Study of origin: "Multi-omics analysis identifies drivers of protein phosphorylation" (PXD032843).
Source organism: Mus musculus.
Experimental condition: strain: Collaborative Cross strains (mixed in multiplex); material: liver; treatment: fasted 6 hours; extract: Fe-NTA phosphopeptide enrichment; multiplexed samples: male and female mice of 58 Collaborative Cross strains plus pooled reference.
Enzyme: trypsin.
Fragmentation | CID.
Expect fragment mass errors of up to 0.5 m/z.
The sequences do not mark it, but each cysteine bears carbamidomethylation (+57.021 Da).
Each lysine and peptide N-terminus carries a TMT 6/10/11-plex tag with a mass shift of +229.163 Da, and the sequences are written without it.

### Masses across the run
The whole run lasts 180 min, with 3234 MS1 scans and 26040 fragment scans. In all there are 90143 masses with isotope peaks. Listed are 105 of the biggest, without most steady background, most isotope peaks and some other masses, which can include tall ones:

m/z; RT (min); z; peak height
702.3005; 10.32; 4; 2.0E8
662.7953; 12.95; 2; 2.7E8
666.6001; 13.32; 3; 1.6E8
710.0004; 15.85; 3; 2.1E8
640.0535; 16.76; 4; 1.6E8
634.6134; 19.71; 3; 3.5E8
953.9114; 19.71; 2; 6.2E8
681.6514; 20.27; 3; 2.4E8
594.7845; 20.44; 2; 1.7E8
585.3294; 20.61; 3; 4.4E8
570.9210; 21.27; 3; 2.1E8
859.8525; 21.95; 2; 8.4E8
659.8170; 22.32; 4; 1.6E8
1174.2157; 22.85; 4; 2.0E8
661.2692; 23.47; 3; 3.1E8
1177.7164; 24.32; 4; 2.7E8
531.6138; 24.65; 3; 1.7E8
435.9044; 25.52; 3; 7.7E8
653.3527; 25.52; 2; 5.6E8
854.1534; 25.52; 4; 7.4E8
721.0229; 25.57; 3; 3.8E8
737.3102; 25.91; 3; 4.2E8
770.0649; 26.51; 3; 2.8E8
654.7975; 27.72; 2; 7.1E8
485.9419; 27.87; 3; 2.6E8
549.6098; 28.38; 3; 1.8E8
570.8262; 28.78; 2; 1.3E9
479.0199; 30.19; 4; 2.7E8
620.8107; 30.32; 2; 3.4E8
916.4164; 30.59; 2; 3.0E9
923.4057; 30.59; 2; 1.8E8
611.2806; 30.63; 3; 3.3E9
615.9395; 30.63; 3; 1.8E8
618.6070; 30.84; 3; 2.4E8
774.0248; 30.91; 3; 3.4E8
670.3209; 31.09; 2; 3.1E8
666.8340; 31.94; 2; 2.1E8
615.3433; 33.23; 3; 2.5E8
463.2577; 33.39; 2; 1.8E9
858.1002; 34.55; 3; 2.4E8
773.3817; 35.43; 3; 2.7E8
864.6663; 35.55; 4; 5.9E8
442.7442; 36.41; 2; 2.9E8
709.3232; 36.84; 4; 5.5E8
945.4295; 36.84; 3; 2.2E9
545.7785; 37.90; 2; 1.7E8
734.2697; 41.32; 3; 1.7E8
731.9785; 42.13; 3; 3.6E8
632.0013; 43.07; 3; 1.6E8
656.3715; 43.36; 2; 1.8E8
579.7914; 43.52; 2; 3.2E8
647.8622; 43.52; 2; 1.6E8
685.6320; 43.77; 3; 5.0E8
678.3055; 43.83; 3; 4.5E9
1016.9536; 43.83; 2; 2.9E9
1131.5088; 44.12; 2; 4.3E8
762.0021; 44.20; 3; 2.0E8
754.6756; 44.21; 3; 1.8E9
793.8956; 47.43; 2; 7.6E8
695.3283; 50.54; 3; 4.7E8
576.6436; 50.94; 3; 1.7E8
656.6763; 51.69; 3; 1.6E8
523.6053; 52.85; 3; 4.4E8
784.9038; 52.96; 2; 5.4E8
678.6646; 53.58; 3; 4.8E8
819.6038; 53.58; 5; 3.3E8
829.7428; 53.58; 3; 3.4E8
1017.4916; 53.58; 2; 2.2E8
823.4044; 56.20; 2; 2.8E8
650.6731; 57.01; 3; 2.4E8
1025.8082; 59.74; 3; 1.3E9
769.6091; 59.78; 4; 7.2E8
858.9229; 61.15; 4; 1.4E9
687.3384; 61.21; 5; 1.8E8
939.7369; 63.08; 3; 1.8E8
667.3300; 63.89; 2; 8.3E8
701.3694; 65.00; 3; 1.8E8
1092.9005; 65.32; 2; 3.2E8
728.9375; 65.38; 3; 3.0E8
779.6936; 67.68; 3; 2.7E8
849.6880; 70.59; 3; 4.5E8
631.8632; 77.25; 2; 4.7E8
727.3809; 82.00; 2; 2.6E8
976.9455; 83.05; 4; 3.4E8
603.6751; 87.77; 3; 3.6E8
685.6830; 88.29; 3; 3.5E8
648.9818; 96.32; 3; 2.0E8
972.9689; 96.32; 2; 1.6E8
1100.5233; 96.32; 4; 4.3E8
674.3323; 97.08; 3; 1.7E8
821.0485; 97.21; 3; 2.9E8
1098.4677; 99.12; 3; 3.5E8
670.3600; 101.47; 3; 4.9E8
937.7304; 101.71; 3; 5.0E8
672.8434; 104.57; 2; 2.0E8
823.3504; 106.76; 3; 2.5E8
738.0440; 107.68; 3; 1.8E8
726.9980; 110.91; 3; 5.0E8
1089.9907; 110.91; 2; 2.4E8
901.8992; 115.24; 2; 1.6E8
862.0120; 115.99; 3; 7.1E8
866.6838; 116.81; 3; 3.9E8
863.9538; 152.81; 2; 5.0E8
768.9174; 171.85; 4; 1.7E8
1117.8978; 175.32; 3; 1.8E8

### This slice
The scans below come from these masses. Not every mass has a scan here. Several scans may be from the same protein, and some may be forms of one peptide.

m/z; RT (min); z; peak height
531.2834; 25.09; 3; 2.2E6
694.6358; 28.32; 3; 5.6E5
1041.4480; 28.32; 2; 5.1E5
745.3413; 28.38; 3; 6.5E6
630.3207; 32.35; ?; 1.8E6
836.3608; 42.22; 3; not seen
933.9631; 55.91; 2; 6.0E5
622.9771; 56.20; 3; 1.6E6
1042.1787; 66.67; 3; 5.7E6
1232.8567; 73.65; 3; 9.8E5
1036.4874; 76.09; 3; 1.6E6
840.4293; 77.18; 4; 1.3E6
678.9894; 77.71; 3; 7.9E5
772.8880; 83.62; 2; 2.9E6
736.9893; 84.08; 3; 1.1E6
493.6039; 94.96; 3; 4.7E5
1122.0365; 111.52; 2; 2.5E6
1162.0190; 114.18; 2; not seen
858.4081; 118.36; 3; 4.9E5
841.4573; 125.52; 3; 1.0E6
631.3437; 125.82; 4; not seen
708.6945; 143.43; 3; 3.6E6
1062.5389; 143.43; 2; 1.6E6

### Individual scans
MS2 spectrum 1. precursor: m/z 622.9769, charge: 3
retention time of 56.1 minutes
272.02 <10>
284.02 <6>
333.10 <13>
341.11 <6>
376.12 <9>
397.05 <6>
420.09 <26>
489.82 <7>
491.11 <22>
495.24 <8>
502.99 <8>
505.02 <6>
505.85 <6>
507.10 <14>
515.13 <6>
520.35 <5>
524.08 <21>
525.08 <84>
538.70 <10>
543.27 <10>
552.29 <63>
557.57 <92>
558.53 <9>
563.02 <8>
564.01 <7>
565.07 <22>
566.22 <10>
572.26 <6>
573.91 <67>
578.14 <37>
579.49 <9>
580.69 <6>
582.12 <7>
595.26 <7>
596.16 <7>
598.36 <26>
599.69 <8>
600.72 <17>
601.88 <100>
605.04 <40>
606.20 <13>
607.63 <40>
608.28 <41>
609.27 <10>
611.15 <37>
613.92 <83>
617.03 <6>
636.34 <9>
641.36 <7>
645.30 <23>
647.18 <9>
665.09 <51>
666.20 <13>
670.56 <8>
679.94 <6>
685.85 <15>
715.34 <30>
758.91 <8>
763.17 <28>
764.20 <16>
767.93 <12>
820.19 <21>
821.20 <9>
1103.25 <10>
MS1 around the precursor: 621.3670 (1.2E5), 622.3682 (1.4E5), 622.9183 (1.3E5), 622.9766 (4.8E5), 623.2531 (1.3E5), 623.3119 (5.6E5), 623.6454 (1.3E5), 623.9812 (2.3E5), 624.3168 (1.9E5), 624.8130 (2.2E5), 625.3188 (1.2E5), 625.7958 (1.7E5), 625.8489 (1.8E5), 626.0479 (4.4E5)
Top candidate: S(ph)PVGLGPEGVSSASSAR
P(correct): 0.99
Protein: Cyclin-T2 (Ccnt2, Q7TQK0)
Assignments: y3 or y7++ 333.10 | b1 397.05 | y4 420.09 | y5 491.11 | b3-H3PO4 495.24 | b9-H3PO4++ 502.99 | y11++ or b8++ 524.08 | b9-H2O++ 543.27 | b9++ 552.29 | a3 565.07 | y6 578.14 | b10++ 601.88 | precursor-H2O+++ 617.03 | b11-H2O++ 636.34 | b11++ 645.30 | y7-H2O 647.18 | y7 665.09 | y7 isotope 666.20 | b13-H2O++ 715.34 | b14-H2O++ 758.91 | b5 763.17 | b14++ 767.93 | b6 820.19 | b9 1103.25

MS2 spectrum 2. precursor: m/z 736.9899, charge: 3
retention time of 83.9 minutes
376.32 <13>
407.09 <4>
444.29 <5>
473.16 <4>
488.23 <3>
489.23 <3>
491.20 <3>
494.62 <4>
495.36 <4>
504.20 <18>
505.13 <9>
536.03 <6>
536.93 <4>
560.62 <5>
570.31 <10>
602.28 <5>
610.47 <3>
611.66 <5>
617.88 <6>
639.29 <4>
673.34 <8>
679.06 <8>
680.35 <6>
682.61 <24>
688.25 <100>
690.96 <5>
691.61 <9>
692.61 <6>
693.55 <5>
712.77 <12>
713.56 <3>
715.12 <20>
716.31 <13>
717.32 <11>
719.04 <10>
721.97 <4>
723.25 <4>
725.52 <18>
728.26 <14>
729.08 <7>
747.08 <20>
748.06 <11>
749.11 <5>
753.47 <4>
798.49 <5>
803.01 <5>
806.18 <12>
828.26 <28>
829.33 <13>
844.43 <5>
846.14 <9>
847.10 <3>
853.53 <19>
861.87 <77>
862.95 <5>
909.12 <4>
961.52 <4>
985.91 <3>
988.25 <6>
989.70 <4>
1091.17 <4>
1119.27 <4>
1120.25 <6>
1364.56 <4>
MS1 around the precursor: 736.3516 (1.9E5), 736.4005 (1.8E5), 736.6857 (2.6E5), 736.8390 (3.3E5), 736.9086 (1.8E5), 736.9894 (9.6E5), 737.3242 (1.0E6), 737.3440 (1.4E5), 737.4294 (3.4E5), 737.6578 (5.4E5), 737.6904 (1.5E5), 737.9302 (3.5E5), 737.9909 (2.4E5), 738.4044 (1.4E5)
Top candidate: AGDEIICMDEVY(ph)GGTNR
P(correct): 0.98
Protein: Cystathionine gamma-lyase (Cth, Q8VCN5)
Assignments: b3 473.16 | y8++ 488.23 | y5 504.20 | y11++ 691.61 | b5 715.12 | y6 747.08 | y6 isotope 748.06 | b6 828.26 | b6 isotope 829.33 | y7 846.14 | y7 isotope 847.10 | b12++ 853.53 | b7 988.25 | b8 1119.27

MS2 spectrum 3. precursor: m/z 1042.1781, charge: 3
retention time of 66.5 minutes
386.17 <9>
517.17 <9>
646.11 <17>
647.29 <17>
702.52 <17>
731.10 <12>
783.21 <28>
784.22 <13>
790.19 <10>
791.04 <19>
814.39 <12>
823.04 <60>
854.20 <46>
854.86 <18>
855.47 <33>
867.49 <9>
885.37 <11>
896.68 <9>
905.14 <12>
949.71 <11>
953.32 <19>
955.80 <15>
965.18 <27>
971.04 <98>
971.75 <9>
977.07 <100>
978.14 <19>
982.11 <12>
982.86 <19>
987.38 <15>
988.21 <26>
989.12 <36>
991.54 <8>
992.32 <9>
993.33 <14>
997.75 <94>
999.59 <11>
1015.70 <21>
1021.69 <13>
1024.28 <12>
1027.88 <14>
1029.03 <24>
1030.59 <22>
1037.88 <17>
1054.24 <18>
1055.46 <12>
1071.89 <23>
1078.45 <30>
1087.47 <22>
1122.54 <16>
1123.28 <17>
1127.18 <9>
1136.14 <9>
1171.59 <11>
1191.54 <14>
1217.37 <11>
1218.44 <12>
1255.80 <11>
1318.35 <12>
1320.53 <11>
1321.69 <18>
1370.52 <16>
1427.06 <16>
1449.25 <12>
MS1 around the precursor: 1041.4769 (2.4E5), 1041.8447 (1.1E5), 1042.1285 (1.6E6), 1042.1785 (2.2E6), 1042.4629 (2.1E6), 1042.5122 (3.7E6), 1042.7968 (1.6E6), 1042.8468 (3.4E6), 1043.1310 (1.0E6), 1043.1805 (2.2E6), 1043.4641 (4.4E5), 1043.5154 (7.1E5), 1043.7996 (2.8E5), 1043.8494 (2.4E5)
Top candidate: RPLTTSPS(ph)LEGTQETYTVAHEENVR
P(correct): 0.35
Other contenders: RPLTTS(ph)PSLEGTQETYTVAHEENVR 0.35; RPLTTSPSLEGT(ph)QETYTVAHEENVR 0.15; RPLTT(ph)SPSLEGTQETYTVAHEENVR 0.05
Localization is not certain.
Protein: MAPK regulated corepressor interacting protein 2 (Mcrip2, Q9CQB2)
Assignments for the first candidate: b1 386.17 | y4 517.17 | y5 646.11 | y6 783.21 | y6 isotope 784.22 | b13-H3PO4++ 790.19 | y7 854.20 | b14-H3PO4++ 854.86 | y15++ or b6-H2O 867.49 | b6 885.37 | y8 953.32 | y17++ 988.21 | y9 1054.24 | y18++ 1071.89 | b19-H3PO4++ 1122.54 | b18++ 1136.14 | b19++ 1171.59 | y10 1217.37 | b21-H3PO4++ or y22-H2O++ 1255.80 | y11 1318.35 | y23++ 1321.69 | y24++ 1370.52

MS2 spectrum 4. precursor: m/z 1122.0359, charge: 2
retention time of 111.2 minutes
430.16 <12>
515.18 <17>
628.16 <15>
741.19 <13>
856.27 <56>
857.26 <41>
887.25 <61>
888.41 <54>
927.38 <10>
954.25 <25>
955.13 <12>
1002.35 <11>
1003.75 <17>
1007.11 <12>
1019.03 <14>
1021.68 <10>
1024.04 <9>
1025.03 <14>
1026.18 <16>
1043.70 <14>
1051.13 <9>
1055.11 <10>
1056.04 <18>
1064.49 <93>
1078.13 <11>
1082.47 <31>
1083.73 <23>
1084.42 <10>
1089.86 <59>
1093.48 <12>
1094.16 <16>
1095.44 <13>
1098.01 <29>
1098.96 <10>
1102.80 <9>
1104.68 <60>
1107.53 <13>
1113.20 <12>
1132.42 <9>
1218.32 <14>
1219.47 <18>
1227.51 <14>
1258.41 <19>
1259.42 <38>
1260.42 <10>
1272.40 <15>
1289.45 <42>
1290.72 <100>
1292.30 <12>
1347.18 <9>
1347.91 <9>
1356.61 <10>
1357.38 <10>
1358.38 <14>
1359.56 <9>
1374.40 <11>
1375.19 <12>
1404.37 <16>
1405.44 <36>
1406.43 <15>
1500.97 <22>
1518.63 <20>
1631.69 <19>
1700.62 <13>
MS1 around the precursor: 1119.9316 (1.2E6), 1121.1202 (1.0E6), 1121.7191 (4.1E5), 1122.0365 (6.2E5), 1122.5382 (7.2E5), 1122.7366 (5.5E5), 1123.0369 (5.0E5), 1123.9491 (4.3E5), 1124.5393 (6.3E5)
Top candidate: SES(ph)LIDASEDSQLEAAIR
P(correct): 0.55
Other contenders: S(ph)ESLIDASEDSQLEAAIR 0.35
Localization is not certain.
Protein: UBX domain-containing protein 7 (Ubxn7, Q6P5G6)
Assignments for the first candidate: y4 430.16 | b3-H3PO4 515.18 | b4-H3PO4 628.16 | b5-H3PO4 741.19 | b6-H3PO4 856.27 | y8 887.25 | b7-H3PO4 927.38 | b6 954.25 | b6 isotope 955.13 | y9 1002.35 | a8 1084.42 | y11 1218.32 | b10-H3PO4 1258.41 | y12-NH3 1272.40 | y12 1289.45 | y13 1404.37

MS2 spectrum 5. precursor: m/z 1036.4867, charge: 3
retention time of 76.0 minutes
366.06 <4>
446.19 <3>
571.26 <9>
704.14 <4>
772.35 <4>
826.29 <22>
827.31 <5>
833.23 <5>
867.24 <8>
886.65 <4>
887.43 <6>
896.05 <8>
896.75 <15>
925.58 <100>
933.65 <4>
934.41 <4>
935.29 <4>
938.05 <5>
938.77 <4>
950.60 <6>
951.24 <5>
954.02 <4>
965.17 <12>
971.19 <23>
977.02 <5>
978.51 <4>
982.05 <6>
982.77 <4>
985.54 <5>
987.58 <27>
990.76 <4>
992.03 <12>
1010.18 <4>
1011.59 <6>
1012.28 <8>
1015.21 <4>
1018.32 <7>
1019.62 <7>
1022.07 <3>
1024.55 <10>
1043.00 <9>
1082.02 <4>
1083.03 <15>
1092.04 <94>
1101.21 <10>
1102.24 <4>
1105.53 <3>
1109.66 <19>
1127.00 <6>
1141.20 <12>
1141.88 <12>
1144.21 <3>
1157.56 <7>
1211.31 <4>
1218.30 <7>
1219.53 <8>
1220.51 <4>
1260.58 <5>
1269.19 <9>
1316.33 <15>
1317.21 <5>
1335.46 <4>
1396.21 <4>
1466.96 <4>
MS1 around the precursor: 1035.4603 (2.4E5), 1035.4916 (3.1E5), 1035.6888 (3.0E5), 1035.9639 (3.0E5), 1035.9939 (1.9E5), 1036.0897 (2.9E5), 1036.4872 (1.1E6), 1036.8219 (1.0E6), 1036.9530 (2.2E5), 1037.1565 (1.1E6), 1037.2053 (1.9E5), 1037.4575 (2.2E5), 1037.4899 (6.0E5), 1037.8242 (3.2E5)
Top candidate: NLNPSAVPSPETQNLSQS(ph)TEEEEAAR
P(correct): 0.80
Other contenders: NLNPSAVPSPETQNLS(ph)QSTEEEEAAR 0.10; NLNPSAVPSPETQNLSQST(ph)EEEEAAR 0.05
Localization is not certain.
Protein: CMRF35-like molecule 9 (Cd300lg, Q1ERP8)
Assignments for the first candidate: y4 446.19 | b3 571.26 | y6 704.14 | y13++ 772.35 | b6 826.29 | b6 isotope 827.31 | y7 833.23 | b15++ 896.75 | b7 925.58 | y8 934.41 | y19-H3PO4++ 1043.00 | y19-H2O++ 1083.03 | y19++ 1092.04 | y9 1101.21 | y9 isotope 1102.24 | b9 1109.66 | y20++ 1141.20 | y23++ 1269.19 | y11 1316.33 | y11 isotope 1317.21 | b11 1335.46 | b23++ 1396.21

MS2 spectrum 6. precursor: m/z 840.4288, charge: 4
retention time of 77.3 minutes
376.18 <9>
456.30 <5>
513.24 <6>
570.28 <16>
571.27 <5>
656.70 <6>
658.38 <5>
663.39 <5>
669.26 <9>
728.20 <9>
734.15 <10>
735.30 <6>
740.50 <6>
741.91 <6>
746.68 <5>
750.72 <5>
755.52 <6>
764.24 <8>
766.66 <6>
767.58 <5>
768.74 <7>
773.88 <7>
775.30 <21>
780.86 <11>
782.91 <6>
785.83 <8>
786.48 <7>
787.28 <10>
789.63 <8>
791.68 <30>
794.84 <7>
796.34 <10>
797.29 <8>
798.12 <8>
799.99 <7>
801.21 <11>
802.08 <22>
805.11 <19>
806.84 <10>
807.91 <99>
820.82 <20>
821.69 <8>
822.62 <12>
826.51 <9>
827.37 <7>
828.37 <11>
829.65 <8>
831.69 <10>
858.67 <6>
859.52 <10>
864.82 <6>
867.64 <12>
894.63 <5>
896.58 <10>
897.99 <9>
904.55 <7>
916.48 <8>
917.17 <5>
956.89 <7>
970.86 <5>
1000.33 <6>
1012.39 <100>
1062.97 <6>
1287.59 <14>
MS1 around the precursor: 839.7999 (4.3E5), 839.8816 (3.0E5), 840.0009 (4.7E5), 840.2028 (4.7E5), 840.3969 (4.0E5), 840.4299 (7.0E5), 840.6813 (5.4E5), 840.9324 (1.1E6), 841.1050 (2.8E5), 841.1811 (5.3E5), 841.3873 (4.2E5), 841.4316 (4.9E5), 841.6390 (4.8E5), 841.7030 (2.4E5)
Top candidate: VDSEGIS(ph)PNRTSHAAPAATSGFVGAVGHK
P(correct): 0.45
Other contenders: VDSEGISPNRTS(ph)HAAPAATSGFVGAVGHK 0.25; VDS(ph)EGISPNRTSHAAPAATSGFVGAVGHK 0.10; VDSEGISPNRT(ph)SHAAPAATSGFVGAVGHK 0.10
Localization is not certain.
Protein: Peroxisomal multifunctional enzyme type 2 (Hsd17b4, P51660)
Assignments for the first candidate: y1 376.18 | y3 570.28 | y3 isotope 571.27 | y4 669.26 | b12-H3PO4++ 728.20 | y5 740.50 | y14++ 764.24 | b13-H3PO4++ 796.34 | y15++ 799.99 | y16-H2O++ 826.51 | b15-H3PO4++ 867.64 | y7 896.58 | b15++ 916.48 | b17++ 1000.33

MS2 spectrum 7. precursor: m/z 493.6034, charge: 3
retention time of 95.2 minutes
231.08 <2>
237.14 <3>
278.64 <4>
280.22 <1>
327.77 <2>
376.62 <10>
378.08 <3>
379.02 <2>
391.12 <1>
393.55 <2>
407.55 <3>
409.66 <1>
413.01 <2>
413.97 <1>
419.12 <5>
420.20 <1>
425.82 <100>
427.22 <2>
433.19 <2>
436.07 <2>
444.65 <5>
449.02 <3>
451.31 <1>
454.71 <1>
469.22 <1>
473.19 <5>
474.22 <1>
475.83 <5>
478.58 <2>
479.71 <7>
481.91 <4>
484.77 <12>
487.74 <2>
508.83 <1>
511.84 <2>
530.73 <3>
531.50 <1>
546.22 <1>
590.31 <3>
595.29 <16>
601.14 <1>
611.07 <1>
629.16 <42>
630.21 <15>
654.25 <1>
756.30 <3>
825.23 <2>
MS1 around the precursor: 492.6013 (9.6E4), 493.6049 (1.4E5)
Top candidate: none found

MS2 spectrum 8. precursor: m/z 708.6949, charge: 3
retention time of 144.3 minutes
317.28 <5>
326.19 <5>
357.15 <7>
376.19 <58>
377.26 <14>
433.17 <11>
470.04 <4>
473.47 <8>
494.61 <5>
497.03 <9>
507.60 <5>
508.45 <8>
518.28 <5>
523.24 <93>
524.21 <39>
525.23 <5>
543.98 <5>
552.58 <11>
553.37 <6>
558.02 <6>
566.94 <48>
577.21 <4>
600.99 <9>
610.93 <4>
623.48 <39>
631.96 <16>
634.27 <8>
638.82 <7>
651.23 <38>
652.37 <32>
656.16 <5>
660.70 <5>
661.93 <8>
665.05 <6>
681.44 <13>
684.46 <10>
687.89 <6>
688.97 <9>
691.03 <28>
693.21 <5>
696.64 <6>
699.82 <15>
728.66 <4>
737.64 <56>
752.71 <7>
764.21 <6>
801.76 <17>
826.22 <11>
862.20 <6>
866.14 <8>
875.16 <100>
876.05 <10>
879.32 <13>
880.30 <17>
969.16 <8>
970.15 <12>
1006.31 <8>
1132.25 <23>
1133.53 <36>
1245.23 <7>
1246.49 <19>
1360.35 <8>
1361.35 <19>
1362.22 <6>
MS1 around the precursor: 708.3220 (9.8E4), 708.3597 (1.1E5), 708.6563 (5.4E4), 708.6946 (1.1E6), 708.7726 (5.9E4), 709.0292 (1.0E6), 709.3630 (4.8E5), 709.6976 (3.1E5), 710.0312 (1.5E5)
Top candidate: LAS(ph)TDDGYIDLQFK
P(correct): 0.65
Other contenders: LAST(ph)DDGYIDLQFK 0.30
Localization is not certain.
Protein: Transmembrane protein 230 (Tmem230, Q8CIB6)
Assignments for the first candidate: y3++ 326.19 | y1 376.19 | y1 isotope 377.26 | y6++ 497.03 | y2 523.24 | y2 isotope 524.21 | b8++ 566.94 | b9++ 623.48 | b10-H3PO4++ 631.96 | y3-NH3 634.27 | y3 651.23 | b11++ 737.64 | y4 764.21 | b12++ 801.76 | b13-H3PO4++ 826.22 | b13++ 875.16 | y5 879.32 | b7 969.16 | b8 1132.25 | b9 1245.23 | b10 1360.35

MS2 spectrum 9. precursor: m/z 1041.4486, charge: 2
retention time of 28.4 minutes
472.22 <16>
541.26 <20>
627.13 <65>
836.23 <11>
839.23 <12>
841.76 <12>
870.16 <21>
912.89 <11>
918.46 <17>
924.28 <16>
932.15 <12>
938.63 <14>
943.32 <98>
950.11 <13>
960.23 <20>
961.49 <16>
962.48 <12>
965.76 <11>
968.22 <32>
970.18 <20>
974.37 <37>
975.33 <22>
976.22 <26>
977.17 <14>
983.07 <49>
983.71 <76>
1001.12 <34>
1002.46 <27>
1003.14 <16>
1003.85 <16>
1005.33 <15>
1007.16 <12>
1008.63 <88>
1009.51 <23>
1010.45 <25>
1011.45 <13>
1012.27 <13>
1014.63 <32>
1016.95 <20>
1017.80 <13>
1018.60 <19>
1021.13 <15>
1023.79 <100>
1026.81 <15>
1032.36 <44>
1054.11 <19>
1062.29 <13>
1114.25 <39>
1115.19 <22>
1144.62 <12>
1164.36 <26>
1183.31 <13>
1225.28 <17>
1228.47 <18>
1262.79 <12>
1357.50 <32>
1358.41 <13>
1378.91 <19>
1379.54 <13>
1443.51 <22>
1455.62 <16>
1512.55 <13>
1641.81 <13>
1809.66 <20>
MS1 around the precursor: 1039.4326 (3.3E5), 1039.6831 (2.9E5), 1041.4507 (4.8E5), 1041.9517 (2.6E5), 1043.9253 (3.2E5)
Top candidate: LES(ph)GGTNPTSSDSYSDR
P(correct): 0.98
Protein: Protein phosphatase 1 regulatory subunit 12B (Ppp1r12b, Q8BG95)
Assignments: b2 472.22 | b3-H3PO4 541.26 | y5 627.13 | b6-H2O 836.23 | y16++ or b7-H3PO4 870.16 | b7-H2O 950.11 | b7 968.22 | precursor-H2O++ 1032.36 | y10 1114.25 | y10 isotope 1115.19 | y11 1228.47 | b12-H3PO4 1357.50 | b12-H3PO4 isotope 1358.41 | y14 1443.51 | b12 1455.62 | y15-H3PO4 1512.55 | b16-H3PO4 1809.66

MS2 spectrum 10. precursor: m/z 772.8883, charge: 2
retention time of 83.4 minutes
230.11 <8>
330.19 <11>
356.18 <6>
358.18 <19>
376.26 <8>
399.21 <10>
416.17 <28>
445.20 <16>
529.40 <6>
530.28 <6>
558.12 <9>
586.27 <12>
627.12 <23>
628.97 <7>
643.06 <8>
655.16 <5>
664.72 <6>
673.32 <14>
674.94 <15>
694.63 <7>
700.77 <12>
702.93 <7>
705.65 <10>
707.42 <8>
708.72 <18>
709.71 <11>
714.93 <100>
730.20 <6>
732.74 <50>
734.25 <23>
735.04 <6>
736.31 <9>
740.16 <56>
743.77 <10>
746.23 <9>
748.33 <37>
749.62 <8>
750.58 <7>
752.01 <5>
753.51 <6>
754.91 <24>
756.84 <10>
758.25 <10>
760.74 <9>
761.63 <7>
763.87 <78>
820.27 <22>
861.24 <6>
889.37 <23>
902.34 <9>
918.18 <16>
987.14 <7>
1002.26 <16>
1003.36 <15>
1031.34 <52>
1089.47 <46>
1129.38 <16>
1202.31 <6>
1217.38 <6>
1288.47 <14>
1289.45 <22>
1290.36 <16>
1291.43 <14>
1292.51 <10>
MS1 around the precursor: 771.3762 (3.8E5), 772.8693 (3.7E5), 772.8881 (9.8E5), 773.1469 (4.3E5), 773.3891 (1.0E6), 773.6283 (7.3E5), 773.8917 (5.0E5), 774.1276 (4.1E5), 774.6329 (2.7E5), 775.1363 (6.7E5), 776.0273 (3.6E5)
Top candidate: QSIS(ph)FSGLPSGR
P(correct): 0.95
Protein: mRNA decay activator protein ZFP36 (Zfp36, P22893)
Assignments: a1 330.19 | b1 358.18 | y4-NH3 399.21 | y4 416.17 | b2 445.20 | y5 529.40 | y6 586.27 | y7-H2O 655.16 | y7 673.32 | b4-H2O 707.42 | precursor-H2O++ 763.87 | y8 820.27 | y9-H3PO4 889.37 | y11-H3PO4 1089.47 | b8 1129.38

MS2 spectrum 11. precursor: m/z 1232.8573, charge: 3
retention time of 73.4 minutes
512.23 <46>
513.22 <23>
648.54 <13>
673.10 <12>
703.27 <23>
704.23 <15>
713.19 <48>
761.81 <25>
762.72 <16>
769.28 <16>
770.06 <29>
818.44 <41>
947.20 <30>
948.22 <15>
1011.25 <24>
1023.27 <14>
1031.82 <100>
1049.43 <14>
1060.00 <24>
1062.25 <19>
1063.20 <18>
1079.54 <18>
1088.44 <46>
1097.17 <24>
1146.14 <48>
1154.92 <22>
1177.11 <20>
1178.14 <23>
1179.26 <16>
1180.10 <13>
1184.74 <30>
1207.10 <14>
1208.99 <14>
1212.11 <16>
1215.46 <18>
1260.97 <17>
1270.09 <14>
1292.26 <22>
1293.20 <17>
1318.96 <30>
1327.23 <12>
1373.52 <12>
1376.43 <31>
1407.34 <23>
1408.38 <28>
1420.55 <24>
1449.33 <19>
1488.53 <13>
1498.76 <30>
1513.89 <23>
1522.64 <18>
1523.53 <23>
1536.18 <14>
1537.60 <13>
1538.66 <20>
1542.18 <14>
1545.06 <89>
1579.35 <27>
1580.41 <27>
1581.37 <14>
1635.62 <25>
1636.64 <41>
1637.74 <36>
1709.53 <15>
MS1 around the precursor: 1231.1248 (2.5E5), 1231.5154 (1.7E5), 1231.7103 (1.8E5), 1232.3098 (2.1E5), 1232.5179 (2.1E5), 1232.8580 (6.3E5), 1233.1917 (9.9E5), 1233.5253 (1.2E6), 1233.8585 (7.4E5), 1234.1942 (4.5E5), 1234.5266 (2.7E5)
Top candidate: RGS(ph)PGGVEMNVELPQQEGDDDDDEDEEAAAGR
P(correct): 0.90
Protein: BLOC-1-related complex subunit 6 (Borcs6, Q9D6W8)
Assignments: b3-H3PO4 512.23 | b11-H3PO4++ 648.54 | y7 703.27 | b12-H3PO4++ 713.19 | b12++ or y14++ 761.81 | b13-H3PO4++ 769.28 | b13++ or y8 818.44 | y9 947.20 | y9 isotope 948.22 | y19++ 1031.82 | b8 1049.43 | y10 1062.25 | y11 1177.11 | b21++ 1260.97 | y12 1292.26 | y12 isotope 1293.20 | b11-NH3 1376.43 | y13 1407.34 | b25-H2O++ 1488.53 | b12 1522.64 | b13-H3PO4 1537.60 | y15 1579.35 | y15 isotope 1580.41 | b13 1635.62

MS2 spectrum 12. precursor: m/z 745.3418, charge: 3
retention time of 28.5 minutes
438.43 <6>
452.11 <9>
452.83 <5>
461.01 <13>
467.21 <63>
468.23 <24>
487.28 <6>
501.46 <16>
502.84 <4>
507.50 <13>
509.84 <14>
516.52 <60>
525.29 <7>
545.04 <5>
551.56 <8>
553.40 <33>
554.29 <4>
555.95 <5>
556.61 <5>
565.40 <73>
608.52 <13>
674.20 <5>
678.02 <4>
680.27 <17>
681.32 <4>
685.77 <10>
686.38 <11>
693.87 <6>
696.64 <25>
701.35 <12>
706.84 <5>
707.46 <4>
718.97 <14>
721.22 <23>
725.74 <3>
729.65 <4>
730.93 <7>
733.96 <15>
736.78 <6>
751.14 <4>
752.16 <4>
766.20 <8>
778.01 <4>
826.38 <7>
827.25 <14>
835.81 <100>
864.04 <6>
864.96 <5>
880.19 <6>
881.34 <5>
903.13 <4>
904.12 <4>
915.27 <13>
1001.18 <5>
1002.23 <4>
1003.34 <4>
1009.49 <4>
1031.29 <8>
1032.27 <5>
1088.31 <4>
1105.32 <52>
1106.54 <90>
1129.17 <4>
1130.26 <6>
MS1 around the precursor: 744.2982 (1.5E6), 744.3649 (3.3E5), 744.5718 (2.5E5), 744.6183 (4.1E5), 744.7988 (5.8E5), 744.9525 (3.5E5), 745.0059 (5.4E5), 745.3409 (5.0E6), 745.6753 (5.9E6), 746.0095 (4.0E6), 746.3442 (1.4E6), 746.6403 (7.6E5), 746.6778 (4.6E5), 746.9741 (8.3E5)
Top candidate: PGT(ph)PSDHQPQEATQFER
P(correct): 0.40
Other contenders: PGTPS(ph)DHQPQEATQFER 0.30; something unlisted 0.30
Localization is not certain.
Protein: GRB10-interacting GYF protein 2 (Gigyf2, Q6Y7W8), if the peptide is right
Assignments for the first candidate: b3-H3PO4 467.21 | b3-H3PO4 isotope 468.23 | b7++ 501.46 | b8-H3PO4++ 516.52 | y9++ 553.40 | b8++ or b3 565.40 | y5 680.27 | y5 isotope 681.32 | y11++ 685.77 | a5 721.22 | y14++ 835.81 | y9 1105.32

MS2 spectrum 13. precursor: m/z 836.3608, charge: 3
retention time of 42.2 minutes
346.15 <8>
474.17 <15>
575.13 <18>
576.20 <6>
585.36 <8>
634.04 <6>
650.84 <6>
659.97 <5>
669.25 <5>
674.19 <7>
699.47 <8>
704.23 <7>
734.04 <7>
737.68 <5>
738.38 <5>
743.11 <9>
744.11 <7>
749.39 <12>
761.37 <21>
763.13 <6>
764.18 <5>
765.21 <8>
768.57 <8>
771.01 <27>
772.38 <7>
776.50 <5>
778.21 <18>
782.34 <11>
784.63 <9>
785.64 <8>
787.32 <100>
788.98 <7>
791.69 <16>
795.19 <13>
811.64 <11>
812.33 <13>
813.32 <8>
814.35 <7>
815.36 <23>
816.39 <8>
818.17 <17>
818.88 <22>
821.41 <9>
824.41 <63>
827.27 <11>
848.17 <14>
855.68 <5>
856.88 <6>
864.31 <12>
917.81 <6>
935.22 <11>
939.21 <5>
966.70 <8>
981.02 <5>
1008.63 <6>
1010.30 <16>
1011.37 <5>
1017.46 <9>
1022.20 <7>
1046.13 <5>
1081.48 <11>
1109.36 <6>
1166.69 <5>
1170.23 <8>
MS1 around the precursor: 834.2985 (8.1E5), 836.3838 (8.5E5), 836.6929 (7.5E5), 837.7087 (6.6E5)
Top candidate: S(ph)LDGLSGACGGGGSSSSGETGAGGGR
P(correct): 0.75
Other contenders: SLDGLS(ph)GACGGGGSSSSGETGAGGGR 0.20
Localization is not certain.
Protein: BLOC-1-related complex subunit 6 (Borcs6, Q9D6W8)
Assignments for the first candidate: y4 346.15 | y6 474.17 | y7 575.13 | y7 isotope 576.20 | b13-H3PO4++ 650.84 | y17++ 669.25 | y8 704.23 | b15-H3PO4++ 737.68 | b14++ or y9-H2O 743.11 | y18++ 749.39 | y19++ 784.63 | b15++ 787.32 | b5 795.19 | b16-H2O++ 821.41 | b17-H3PO4++ 824.41 | y10 848.17 | y21++ 856.88 | b6-H2O 864.31 | b19-H3PO4++ 917.81 | y11 935.22 | b7 939.21 | b19++ 966.70 | b8 1010.30 | b8 isotope 1011.37 | b20++ 1017.46 | y12 1022.20 | b22++ 1081.48 | y13 1109.36 | b9 1170.23

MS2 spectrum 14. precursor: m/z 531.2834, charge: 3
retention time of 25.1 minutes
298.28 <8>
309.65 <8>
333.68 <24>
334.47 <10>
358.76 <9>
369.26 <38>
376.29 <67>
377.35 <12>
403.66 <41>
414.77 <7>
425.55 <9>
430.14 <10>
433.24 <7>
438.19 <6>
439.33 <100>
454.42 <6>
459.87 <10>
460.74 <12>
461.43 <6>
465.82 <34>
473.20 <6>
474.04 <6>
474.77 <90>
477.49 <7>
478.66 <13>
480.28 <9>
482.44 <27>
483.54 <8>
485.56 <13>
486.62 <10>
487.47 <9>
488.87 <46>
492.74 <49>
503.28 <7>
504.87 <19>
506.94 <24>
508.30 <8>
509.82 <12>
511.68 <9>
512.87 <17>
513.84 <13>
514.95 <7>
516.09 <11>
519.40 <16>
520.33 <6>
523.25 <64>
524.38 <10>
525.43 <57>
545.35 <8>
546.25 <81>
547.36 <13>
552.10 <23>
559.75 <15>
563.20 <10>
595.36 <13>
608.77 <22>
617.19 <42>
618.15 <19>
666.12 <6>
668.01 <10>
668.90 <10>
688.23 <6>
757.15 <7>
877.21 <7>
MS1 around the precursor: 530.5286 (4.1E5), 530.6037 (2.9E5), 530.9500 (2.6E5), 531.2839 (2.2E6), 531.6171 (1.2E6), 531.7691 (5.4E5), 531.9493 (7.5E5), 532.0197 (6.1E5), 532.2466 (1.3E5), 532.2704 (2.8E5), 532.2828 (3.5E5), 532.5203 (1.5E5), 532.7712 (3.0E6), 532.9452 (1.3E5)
Top candidate: NGHGAAS(ph)AAGLK
P(correct): 0.99
Protein: Ethanolamine-phosphate cytidylyltransferase (Pcyt2, Q922E4)
Assignments: b4++ 298.28 | b5++ 333.68 | b6++ 369.26 | y1 376.29 | y1 isotope 377.35 | b7-H3PO4++ 403.66 | y7-H3PO4++ 414.77 | b8-H3PO4++ 439.33 | b9-H3PO4++ 474.77 | b10-H3PO4++ 503.28 | precursor-H2O+++ 525.43 | y3 546.25 | y3 isotope 547.36 | b10++ 552.10 | b11-H3PO4++ 559.75 | b4 595.36 | b11++ 608.77 | y4 617.19 | y4 isotope 618.15 | b5 666.12 | y5 688.23 | b8-H3PO4 877.21

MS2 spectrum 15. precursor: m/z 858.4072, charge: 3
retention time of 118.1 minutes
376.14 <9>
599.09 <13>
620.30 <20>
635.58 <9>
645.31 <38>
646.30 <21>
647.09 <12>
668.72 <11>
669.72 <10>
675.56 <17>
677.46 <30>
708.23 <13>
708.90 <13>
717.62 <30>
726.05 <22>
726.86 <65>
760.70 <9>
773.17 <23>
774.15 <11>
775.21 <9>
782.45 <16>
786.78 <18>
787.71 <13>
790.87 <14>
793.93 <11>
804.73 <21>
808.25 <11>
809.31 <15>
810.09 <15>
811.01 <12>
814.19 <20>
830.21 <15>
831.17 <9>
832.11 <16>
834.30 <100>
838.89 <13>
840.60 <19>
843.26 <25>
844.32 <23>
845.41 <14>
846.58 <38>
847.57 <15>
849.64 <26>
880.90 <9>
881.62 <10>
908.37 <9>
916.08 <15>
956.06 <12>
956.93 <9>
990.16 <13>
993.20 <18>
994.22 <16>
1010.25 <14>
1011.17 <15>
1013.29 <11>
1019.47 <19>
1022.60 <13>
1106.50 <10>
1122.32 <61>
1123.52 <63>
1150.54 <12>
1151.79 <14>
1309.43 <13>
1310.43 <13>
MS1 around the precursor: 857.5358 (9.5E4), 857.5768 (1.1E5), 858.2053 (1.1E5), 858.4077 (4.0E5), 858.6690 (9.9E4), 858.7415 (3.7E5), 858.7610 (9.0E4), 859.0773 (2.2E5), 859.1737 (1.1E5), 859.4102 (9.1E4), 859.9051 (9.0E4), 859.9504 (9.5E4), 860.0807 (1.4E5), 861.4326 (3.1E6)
Top candidate: SDLDLGYEPEGSAS(ph)PTPPYLR
P(correct): 0.75
Other contenders: SDLDLGYEPEGSASPT(ph)PPYLR 0.20
Localization is not certain.
Protein: Axin-1 (Axin1, O35625)
Assignments for the first candidate: y5 645.31 | y5 isotope 646.30 | y12++ or y13-H3PO4++ 677.46 | y13++ 726.05 | b5 773.17 | b5 isotope 774.15 | b13++ 782.45 | y14++ 790.87 | b6 830.21 | b6 isotope 831.17 | y7 843.26 | y17-H3PO4++ 908.37 | b16-H3PO4++ 916.08 | b7 or y8-NH3 993.20 | y8 1010.25 | b17++ or b18-H3PO4++ 1013.29 | b8 1122.32

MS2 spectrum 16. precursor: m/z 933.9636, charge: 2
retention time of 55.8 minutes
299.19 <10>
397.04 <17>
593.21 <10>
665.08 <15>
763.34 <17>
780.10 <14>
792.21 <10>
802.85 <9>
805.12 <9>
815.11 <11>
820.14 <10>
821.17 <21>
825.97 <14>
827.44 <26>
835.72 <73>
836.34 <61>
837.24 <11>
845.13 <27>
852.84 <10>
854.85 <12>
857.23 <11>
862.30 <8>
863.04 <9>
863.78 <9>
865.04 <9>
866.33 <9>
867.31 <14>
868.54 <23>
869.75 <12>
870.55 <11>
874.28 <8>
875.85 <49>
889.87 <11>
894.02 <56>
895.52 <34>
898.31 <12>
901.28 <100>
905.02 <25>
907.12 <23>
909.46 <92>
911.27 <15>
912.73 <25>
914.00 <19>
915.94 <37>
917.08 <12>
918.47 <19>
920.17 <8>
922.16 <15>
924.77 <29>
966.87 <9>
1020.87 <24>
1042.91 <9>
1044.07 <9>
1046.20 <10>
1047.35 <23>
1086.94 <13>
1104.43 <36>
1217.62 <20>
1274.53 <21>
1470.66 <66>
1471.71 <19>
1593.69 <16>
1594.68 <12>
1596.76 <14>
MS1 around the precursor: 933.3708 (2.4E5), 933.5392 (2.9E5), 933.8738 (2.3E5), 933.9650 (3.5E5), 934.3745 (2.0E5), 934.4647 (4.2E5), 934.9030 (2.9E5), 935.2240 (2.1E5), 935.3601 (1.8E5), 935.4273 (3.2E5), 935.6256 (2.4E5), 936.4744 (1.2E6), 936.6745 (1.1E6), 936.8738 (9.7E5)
Top candidate: S(ph)PVGLGPEGVSSASSAR
P(correct): 0.99
Protein: Cyclin-T2 (Ccnt2, Q7TQK0)
Assignments: b1 397.04 | b3 593.21 | b5 763.34 | precursor-H2O++ 924.77 | y11 1047.35 | y12 1104.43 | y13 1217.62 | y14 1274.53 | y16 1470.66 | y16 isotope 1471.71 | a15 1593.69

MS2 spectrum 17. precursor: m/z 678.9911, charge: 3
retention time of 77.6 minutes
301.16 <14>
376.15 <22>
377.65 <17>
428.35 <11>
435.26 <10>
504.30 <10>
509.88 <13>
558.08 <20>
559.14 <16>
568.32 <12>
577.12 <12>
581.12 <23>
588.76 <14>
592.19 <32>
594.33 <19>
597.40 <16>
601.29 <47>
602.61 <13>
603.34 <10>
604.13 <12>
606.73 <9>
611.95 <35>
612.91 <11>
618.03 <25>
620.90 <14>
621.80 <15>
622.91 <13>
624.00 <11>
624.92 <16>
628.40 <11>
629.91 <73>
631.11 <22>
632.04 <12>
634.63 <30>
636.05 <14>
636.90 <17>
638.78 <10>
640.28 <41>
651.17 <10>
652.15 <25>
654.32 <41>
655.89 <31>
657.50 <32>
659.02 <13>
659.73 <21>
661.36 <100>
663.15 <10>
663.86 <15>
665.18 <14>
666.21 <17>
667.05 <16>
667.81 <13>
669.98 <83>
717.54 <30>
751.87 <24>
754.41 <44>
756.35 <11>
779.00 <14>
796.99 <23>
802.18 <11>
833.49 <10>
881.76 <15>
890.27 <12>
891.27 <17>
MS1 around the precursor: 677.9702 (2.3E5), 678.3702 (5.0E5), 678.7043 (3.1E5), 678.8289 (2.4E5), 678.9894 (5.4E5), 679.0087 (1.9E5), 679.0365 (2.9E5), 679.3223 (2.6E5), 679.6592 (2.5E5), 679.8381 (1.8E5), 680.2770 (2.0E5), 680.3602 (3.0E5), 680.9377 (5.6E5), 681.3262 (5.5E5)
Top candidate: no confident match

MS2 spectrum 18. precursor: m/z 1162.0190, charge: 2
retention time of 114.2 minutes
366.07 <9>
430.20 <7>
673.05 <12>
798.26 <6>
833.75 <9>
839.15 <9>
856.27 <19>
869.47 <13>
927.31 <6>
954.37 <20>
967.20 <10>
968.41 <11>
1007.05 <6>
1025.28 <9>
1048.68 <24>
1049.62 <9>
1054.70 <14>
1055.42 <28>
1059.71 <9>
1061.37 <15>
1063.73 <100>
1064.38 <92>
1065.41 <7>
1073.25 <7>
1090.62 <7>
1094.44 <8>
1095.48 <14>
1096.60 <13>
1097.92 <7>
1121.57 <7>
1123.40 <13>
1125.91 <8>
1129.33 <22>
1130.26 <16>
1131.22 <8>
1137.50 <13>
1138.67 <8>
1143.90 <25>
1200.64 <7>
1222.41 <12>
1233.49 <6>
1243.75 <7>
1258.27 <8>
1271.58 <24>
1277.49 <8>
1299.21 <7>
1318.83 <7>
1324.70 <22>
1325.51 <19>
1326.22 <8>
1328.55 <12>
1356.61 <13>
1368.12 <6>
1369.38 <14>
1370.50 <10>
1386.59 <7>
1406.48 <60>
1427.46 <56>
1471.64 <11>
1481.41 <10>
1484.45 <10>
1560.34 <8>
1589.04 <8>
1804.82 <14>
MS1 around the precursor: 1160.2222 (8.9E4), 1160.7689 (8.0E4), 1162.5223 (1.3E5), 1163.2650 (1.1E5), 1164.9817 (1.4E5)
Top candidate: SES(ph)LIDASEDS(ph)QLEAAIR
P(correct): 0.50
Other contenders: S(ph)ESLIDASEDS(ph)QLEAAIR 0.40
Localization is not certain.
Protein: UBX domain-containing protein 7 (Ubxn7, Q6P5G6)
Assignments for the first candidate: y4 430.20 | b5 839.15 | b6-H3PO4 or y15++ 856.27 | y8-H3PO4 869.47 | b7-H3PO4 927.31 | b6 954.37 | y8 967.20 | b7 1025.28 | y9-H2O 1064.38 | b8-H2O 1094.44 | y11-H3PO4 1200.64 | y12-H3PO4 1271.58 | a10 1328.55 | b10 1356.61 | y12 1369.38 | y12 isotope 1370.50 | y13-H3PO4 1386.59 | y13 1484.45

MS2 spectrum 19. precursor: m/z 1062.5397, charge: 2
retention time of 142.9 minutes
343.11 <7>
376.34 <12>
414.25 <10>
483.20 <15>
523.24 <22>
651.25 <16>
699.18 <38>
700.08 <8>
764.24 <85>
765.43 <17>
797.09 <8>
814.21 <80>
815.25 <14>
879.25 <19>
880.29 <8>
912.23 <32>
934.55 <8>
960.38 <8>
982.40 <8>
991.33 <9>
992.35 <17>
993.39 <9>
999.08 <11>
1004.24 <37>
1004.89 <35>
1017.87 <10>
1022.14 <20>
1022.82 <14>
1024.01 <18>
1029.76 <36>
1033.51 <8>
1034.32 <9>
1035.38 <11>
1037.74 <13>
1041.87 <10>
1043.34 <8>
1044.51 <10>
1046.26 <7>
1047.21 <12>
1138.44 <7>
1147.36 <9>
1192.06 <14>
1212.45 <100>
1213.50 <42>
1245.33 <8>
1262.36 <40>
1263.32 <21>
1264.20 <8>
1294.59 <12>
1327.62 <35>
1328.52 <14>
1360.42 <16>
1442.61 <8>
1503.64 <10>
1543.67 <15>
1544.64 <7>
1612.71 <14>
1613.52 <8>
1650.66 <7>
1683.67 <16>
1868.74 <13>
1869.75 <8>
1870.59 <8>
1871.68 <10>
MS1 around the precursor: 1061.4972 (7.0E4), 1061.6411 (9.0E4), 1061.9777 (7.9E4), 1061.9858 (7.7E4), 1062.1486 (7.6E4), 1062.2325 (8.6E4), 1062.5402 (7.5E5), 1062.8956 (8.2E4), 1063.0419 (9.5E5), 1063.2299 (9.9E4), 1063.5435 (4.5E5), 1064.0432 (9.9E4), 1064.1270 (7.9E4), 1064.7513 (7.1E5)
Top candidate: LAS(ph)TDDGYIDLQFK
P(correct): 0.90
Other contenders: LAST(ph)DDGYIDLQFK 0.10
Localization is not certain.
Protein: Transmembrane protein 230 (Tmem230, Q8CIB6)
Assignments for the first candidate: b1 343.11 | b2 414.25 | b3-H3PO4 483.20 | y2 523.24 | y3 651.25 | b5-H3PO4 699.18 | b5-H3PO4 isotope 700.08 | y4 764.24 | y4 isotope 765.43 | b5 797.09 | b6-H3PO4 814.21 | b6-H3PO4 isotope 815.25 | y5 879.25 | y5 isotope 880.29 | b6 912.23 | y6 992.35 | y6 isotope 993.39 | b8-H3PO4 1034.32 | y7-NH3 1138.44 | b9-H3PO4 1147.36 | y8 1212.45 | y8 isotope 1213.50 | b9 1245.33 | b10-H3PO4 1262.36 | b10-H3PO4 isotope 1263.32 | y9 1327.62 | y9 isotope 1328.52 | b10 1360.42 | y10 1442.61 | b12-H3PO4 1503.64 | y11 1543.67 | y11 isotope 1544.64 | y12-H3PO4 1612.71 | y12-H3PO4 isotope 1613.52 | b13-H3PO4 1650.66 | y13-H3PO4 1683.67

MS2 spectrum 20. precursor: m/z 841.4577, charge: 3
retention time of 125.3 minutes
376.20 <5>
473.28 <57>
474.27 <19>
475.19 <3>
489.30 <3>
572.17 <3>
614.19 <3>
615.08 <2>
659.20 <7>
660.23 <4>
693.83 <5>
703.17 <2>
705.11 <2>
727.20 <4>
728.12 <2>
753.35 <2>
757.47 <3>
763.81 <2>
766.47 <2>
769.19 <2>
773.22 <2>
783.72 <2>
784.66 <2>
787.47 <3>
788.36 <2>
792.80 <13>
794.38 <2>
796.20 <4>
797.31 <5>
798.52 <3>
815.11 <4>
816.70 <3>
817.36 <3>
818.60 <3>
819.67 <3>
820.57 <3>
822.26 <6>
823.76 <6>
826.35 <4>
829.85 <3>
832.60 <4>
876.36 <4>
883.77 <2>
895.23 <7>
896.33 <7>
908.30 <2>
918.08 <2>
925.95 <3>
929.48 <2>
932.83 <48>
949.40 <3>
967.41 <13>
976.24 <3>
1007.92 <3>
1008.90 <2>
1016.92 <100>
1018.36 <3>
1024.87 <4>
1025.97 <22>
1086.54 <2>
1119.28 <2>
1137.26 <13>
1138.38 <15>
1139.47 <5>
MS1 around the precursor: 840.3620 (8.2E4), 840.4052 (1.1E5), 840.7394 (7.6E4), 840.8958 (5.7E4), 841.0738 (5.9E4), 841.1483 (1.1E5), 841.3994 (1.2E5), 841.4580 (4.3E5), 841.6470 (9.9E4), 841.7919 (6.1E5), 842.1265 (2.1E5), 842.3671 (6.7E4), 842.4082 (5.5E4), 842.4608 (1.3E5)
Top candidate: ASS(ph)PPSSTIPSTSLQLSVPK
P(correct): 0.20
Other contenders: EQEPLELET(ph)GAKSVPK 0.20; ASSPPS(ph)STIPSTSLQLSVPK 0.15; ASSPPSS(ph)TIPSTSLQLSVPK 0.15; something unlisted 0.30
Protein: Zinc finger protein 280C (Znf280c, Q6P3Y5), if the peptide is right
Assignments for the first candidate: y1 376.20 | y2 473.28 | y2 isotope 474.27 | y3 572.17 | y4 659.20 | b16++ 932.83 | b17-H2O++ or b17-NH3++ 967.41 | b18-H2O++ 1016.92 | b18++ 1025.97 | b9 1137.26

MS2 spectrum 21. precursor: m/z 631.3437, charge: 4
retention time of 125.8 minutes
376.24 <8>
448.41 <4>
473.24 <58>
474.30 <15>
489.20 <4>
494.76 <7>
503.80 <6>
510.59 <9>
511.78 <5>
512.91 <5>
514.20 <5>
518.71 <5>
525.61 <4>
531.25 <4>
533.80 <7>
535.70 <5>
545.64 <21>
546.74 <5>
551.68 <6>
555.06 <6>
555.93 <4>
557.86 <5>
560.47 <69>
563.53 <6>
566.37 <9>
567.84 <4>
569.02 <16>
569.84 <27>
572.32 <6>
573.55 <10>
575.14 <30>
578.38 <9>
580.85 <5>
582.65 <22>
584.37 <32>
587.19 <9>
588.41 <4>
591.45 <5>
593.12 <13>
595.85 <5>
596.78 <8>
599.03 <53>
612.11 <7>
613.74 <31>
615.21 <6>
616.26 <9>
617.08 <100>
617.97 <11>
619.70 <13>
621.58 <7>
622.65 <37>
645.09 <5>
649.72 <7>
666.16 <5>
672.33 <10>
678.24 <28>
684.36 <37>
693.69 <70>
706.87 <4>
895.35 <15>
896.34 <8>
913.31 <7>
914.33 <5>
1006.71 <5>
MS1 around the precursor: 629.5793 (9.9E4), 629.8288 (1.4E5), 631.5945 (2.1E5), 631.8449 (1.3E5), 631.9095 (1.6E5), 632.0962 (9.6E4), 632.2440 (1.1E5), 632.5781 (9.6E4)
Top candidate: ASS(ph)PPSSTIPSTSLQLSVPK
P(correct): 0.50
Other contenders: AS(ph)SPPSSTIPSTSLQLSVPK 0.10; ASSPPS(ph)STIPSTSLQLSVPK 0.10; ASSPPSS(ph)TIPSTSLQLSVPK 0.10; something unlisted 0.20
Localization is not certain.
Protein: Zinc finger protein 280C (Znf280c, Q6P3Y5), if the peptide is right
Assignments for the first candidate: y1 376.24 | y2 473.24 | y2 isotope 474.30 | b10-H3PO4++ 569.02 | y3 572.32 | y10++ 645.09 | y11++ 693.69 | a7 895.35

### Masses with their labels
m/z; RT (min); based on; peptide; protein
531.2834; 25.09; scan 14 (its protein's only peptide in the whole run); NGHGAAS(ph)AAGLK; Pcyt2 (rests on one peptide)
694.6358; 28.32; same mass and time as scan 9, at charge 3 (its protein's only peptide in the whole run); LES(ph)GGTNPTSSDSYSDR; Ppp1r12b (rests on one peptide)
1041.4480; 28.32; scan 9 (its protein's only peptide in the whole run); LES(ph)GGTNPTSSDSYSDR; Ppp1r12b (rests on one peptide)
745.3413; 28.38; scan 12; PGT(ph)PSDHQPQEATQFER (only a guess); Gigyf2, if the peptide is right
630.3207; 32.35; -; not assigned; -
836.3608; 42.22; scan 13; S(ph)LDGLSGACGGGGSSSSGETGAGGGR (site uncertain); Borcs6
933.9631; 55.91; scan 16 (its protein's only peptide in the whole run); S(ph)PVGLGPEGVSSASSAR; Ccnt2 (rests on one peptide)
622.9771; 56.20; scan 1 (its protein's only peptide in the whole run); S(ph)PVGLGPEGVSSASSAR; Ccnt2 (rests on one peptide)
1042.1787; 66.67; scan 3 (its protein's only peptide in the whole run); RPLTTSPS(ph)LEGTQETYTVAHEENVR (site uncertain); Mcrip2 (rests on one peptide)
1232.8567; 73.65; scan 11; RGS(ph)PGGVEMNVELPQQEGDDDDDEDEEAAAGR; Borcs6
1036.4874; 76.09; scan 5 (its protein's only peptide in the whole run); NLNPSAVPSPETQNLSQS(ph)TEEEEAAR (site uncertain); Cd300lg (rests on one peptide)
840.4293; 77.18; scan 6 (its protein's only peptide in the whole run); VDSEGIS(ph)PNRTSHAAPAATSGFVGAVGHK (site uncertain); Hsd17b4 (rests on one peptide)
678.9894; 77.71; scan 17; not assigned; -
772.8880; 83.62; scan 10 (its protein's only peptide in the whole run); QSIS(ph)FSGLPSGR; Zfp36 (rests on one peptide)
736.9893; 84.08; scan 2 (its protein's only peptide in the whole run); AGDEIICMDEVY(ph)GGTNR; Cth (rests on one peptide)
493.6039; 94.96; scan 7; not assigned; -
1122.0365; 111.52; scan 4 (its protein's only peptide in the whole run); SES(ph)LIDASEDSQLEAAIR (site uncertain); Ubxn7 (rests on one peptide)
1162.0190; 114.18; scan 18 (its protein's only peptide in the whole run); SES(ph)LIDASEDS(ph)QLEAAIR (site uncertain); Ubxn7 (rests on one peptide)
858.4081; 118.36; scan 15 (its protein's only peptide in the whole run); SDLDLGYEPEGSAS(ph)PTPPYLR (site uncertain); Axin1 (rests on one peptide)
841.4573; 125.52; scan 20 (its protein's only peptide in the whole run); ASS(ph)PPSSTIPSTSLQLSVPK (only a guess); Znf280c, if the peptide is right (rests on one peptide)
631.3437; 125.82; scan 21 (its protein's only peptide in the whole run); ASS(ph)PPSSTIPSTSLQLSVPK (only a guess); Znf280c, if the peptide is right (rests on one peptide)
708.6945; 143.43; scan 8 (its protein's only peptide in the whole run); LAS(ph)TDDGYIDLQFK (site uncertain); Tmem230 (rests on one peptide)
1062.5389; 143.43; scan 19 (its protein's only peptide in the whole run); LAS(ph)TDDGYIDLQFK (site uncertain); Tmem230 (rests on one peptide)

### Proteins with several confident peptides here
- Scans 11 and 13: 2 peptides of BLOC-1-related complex subunit 6 (Borcs6, Q9D6W8). These scans cover residues 128-159 and 173-198 of its 360 residues.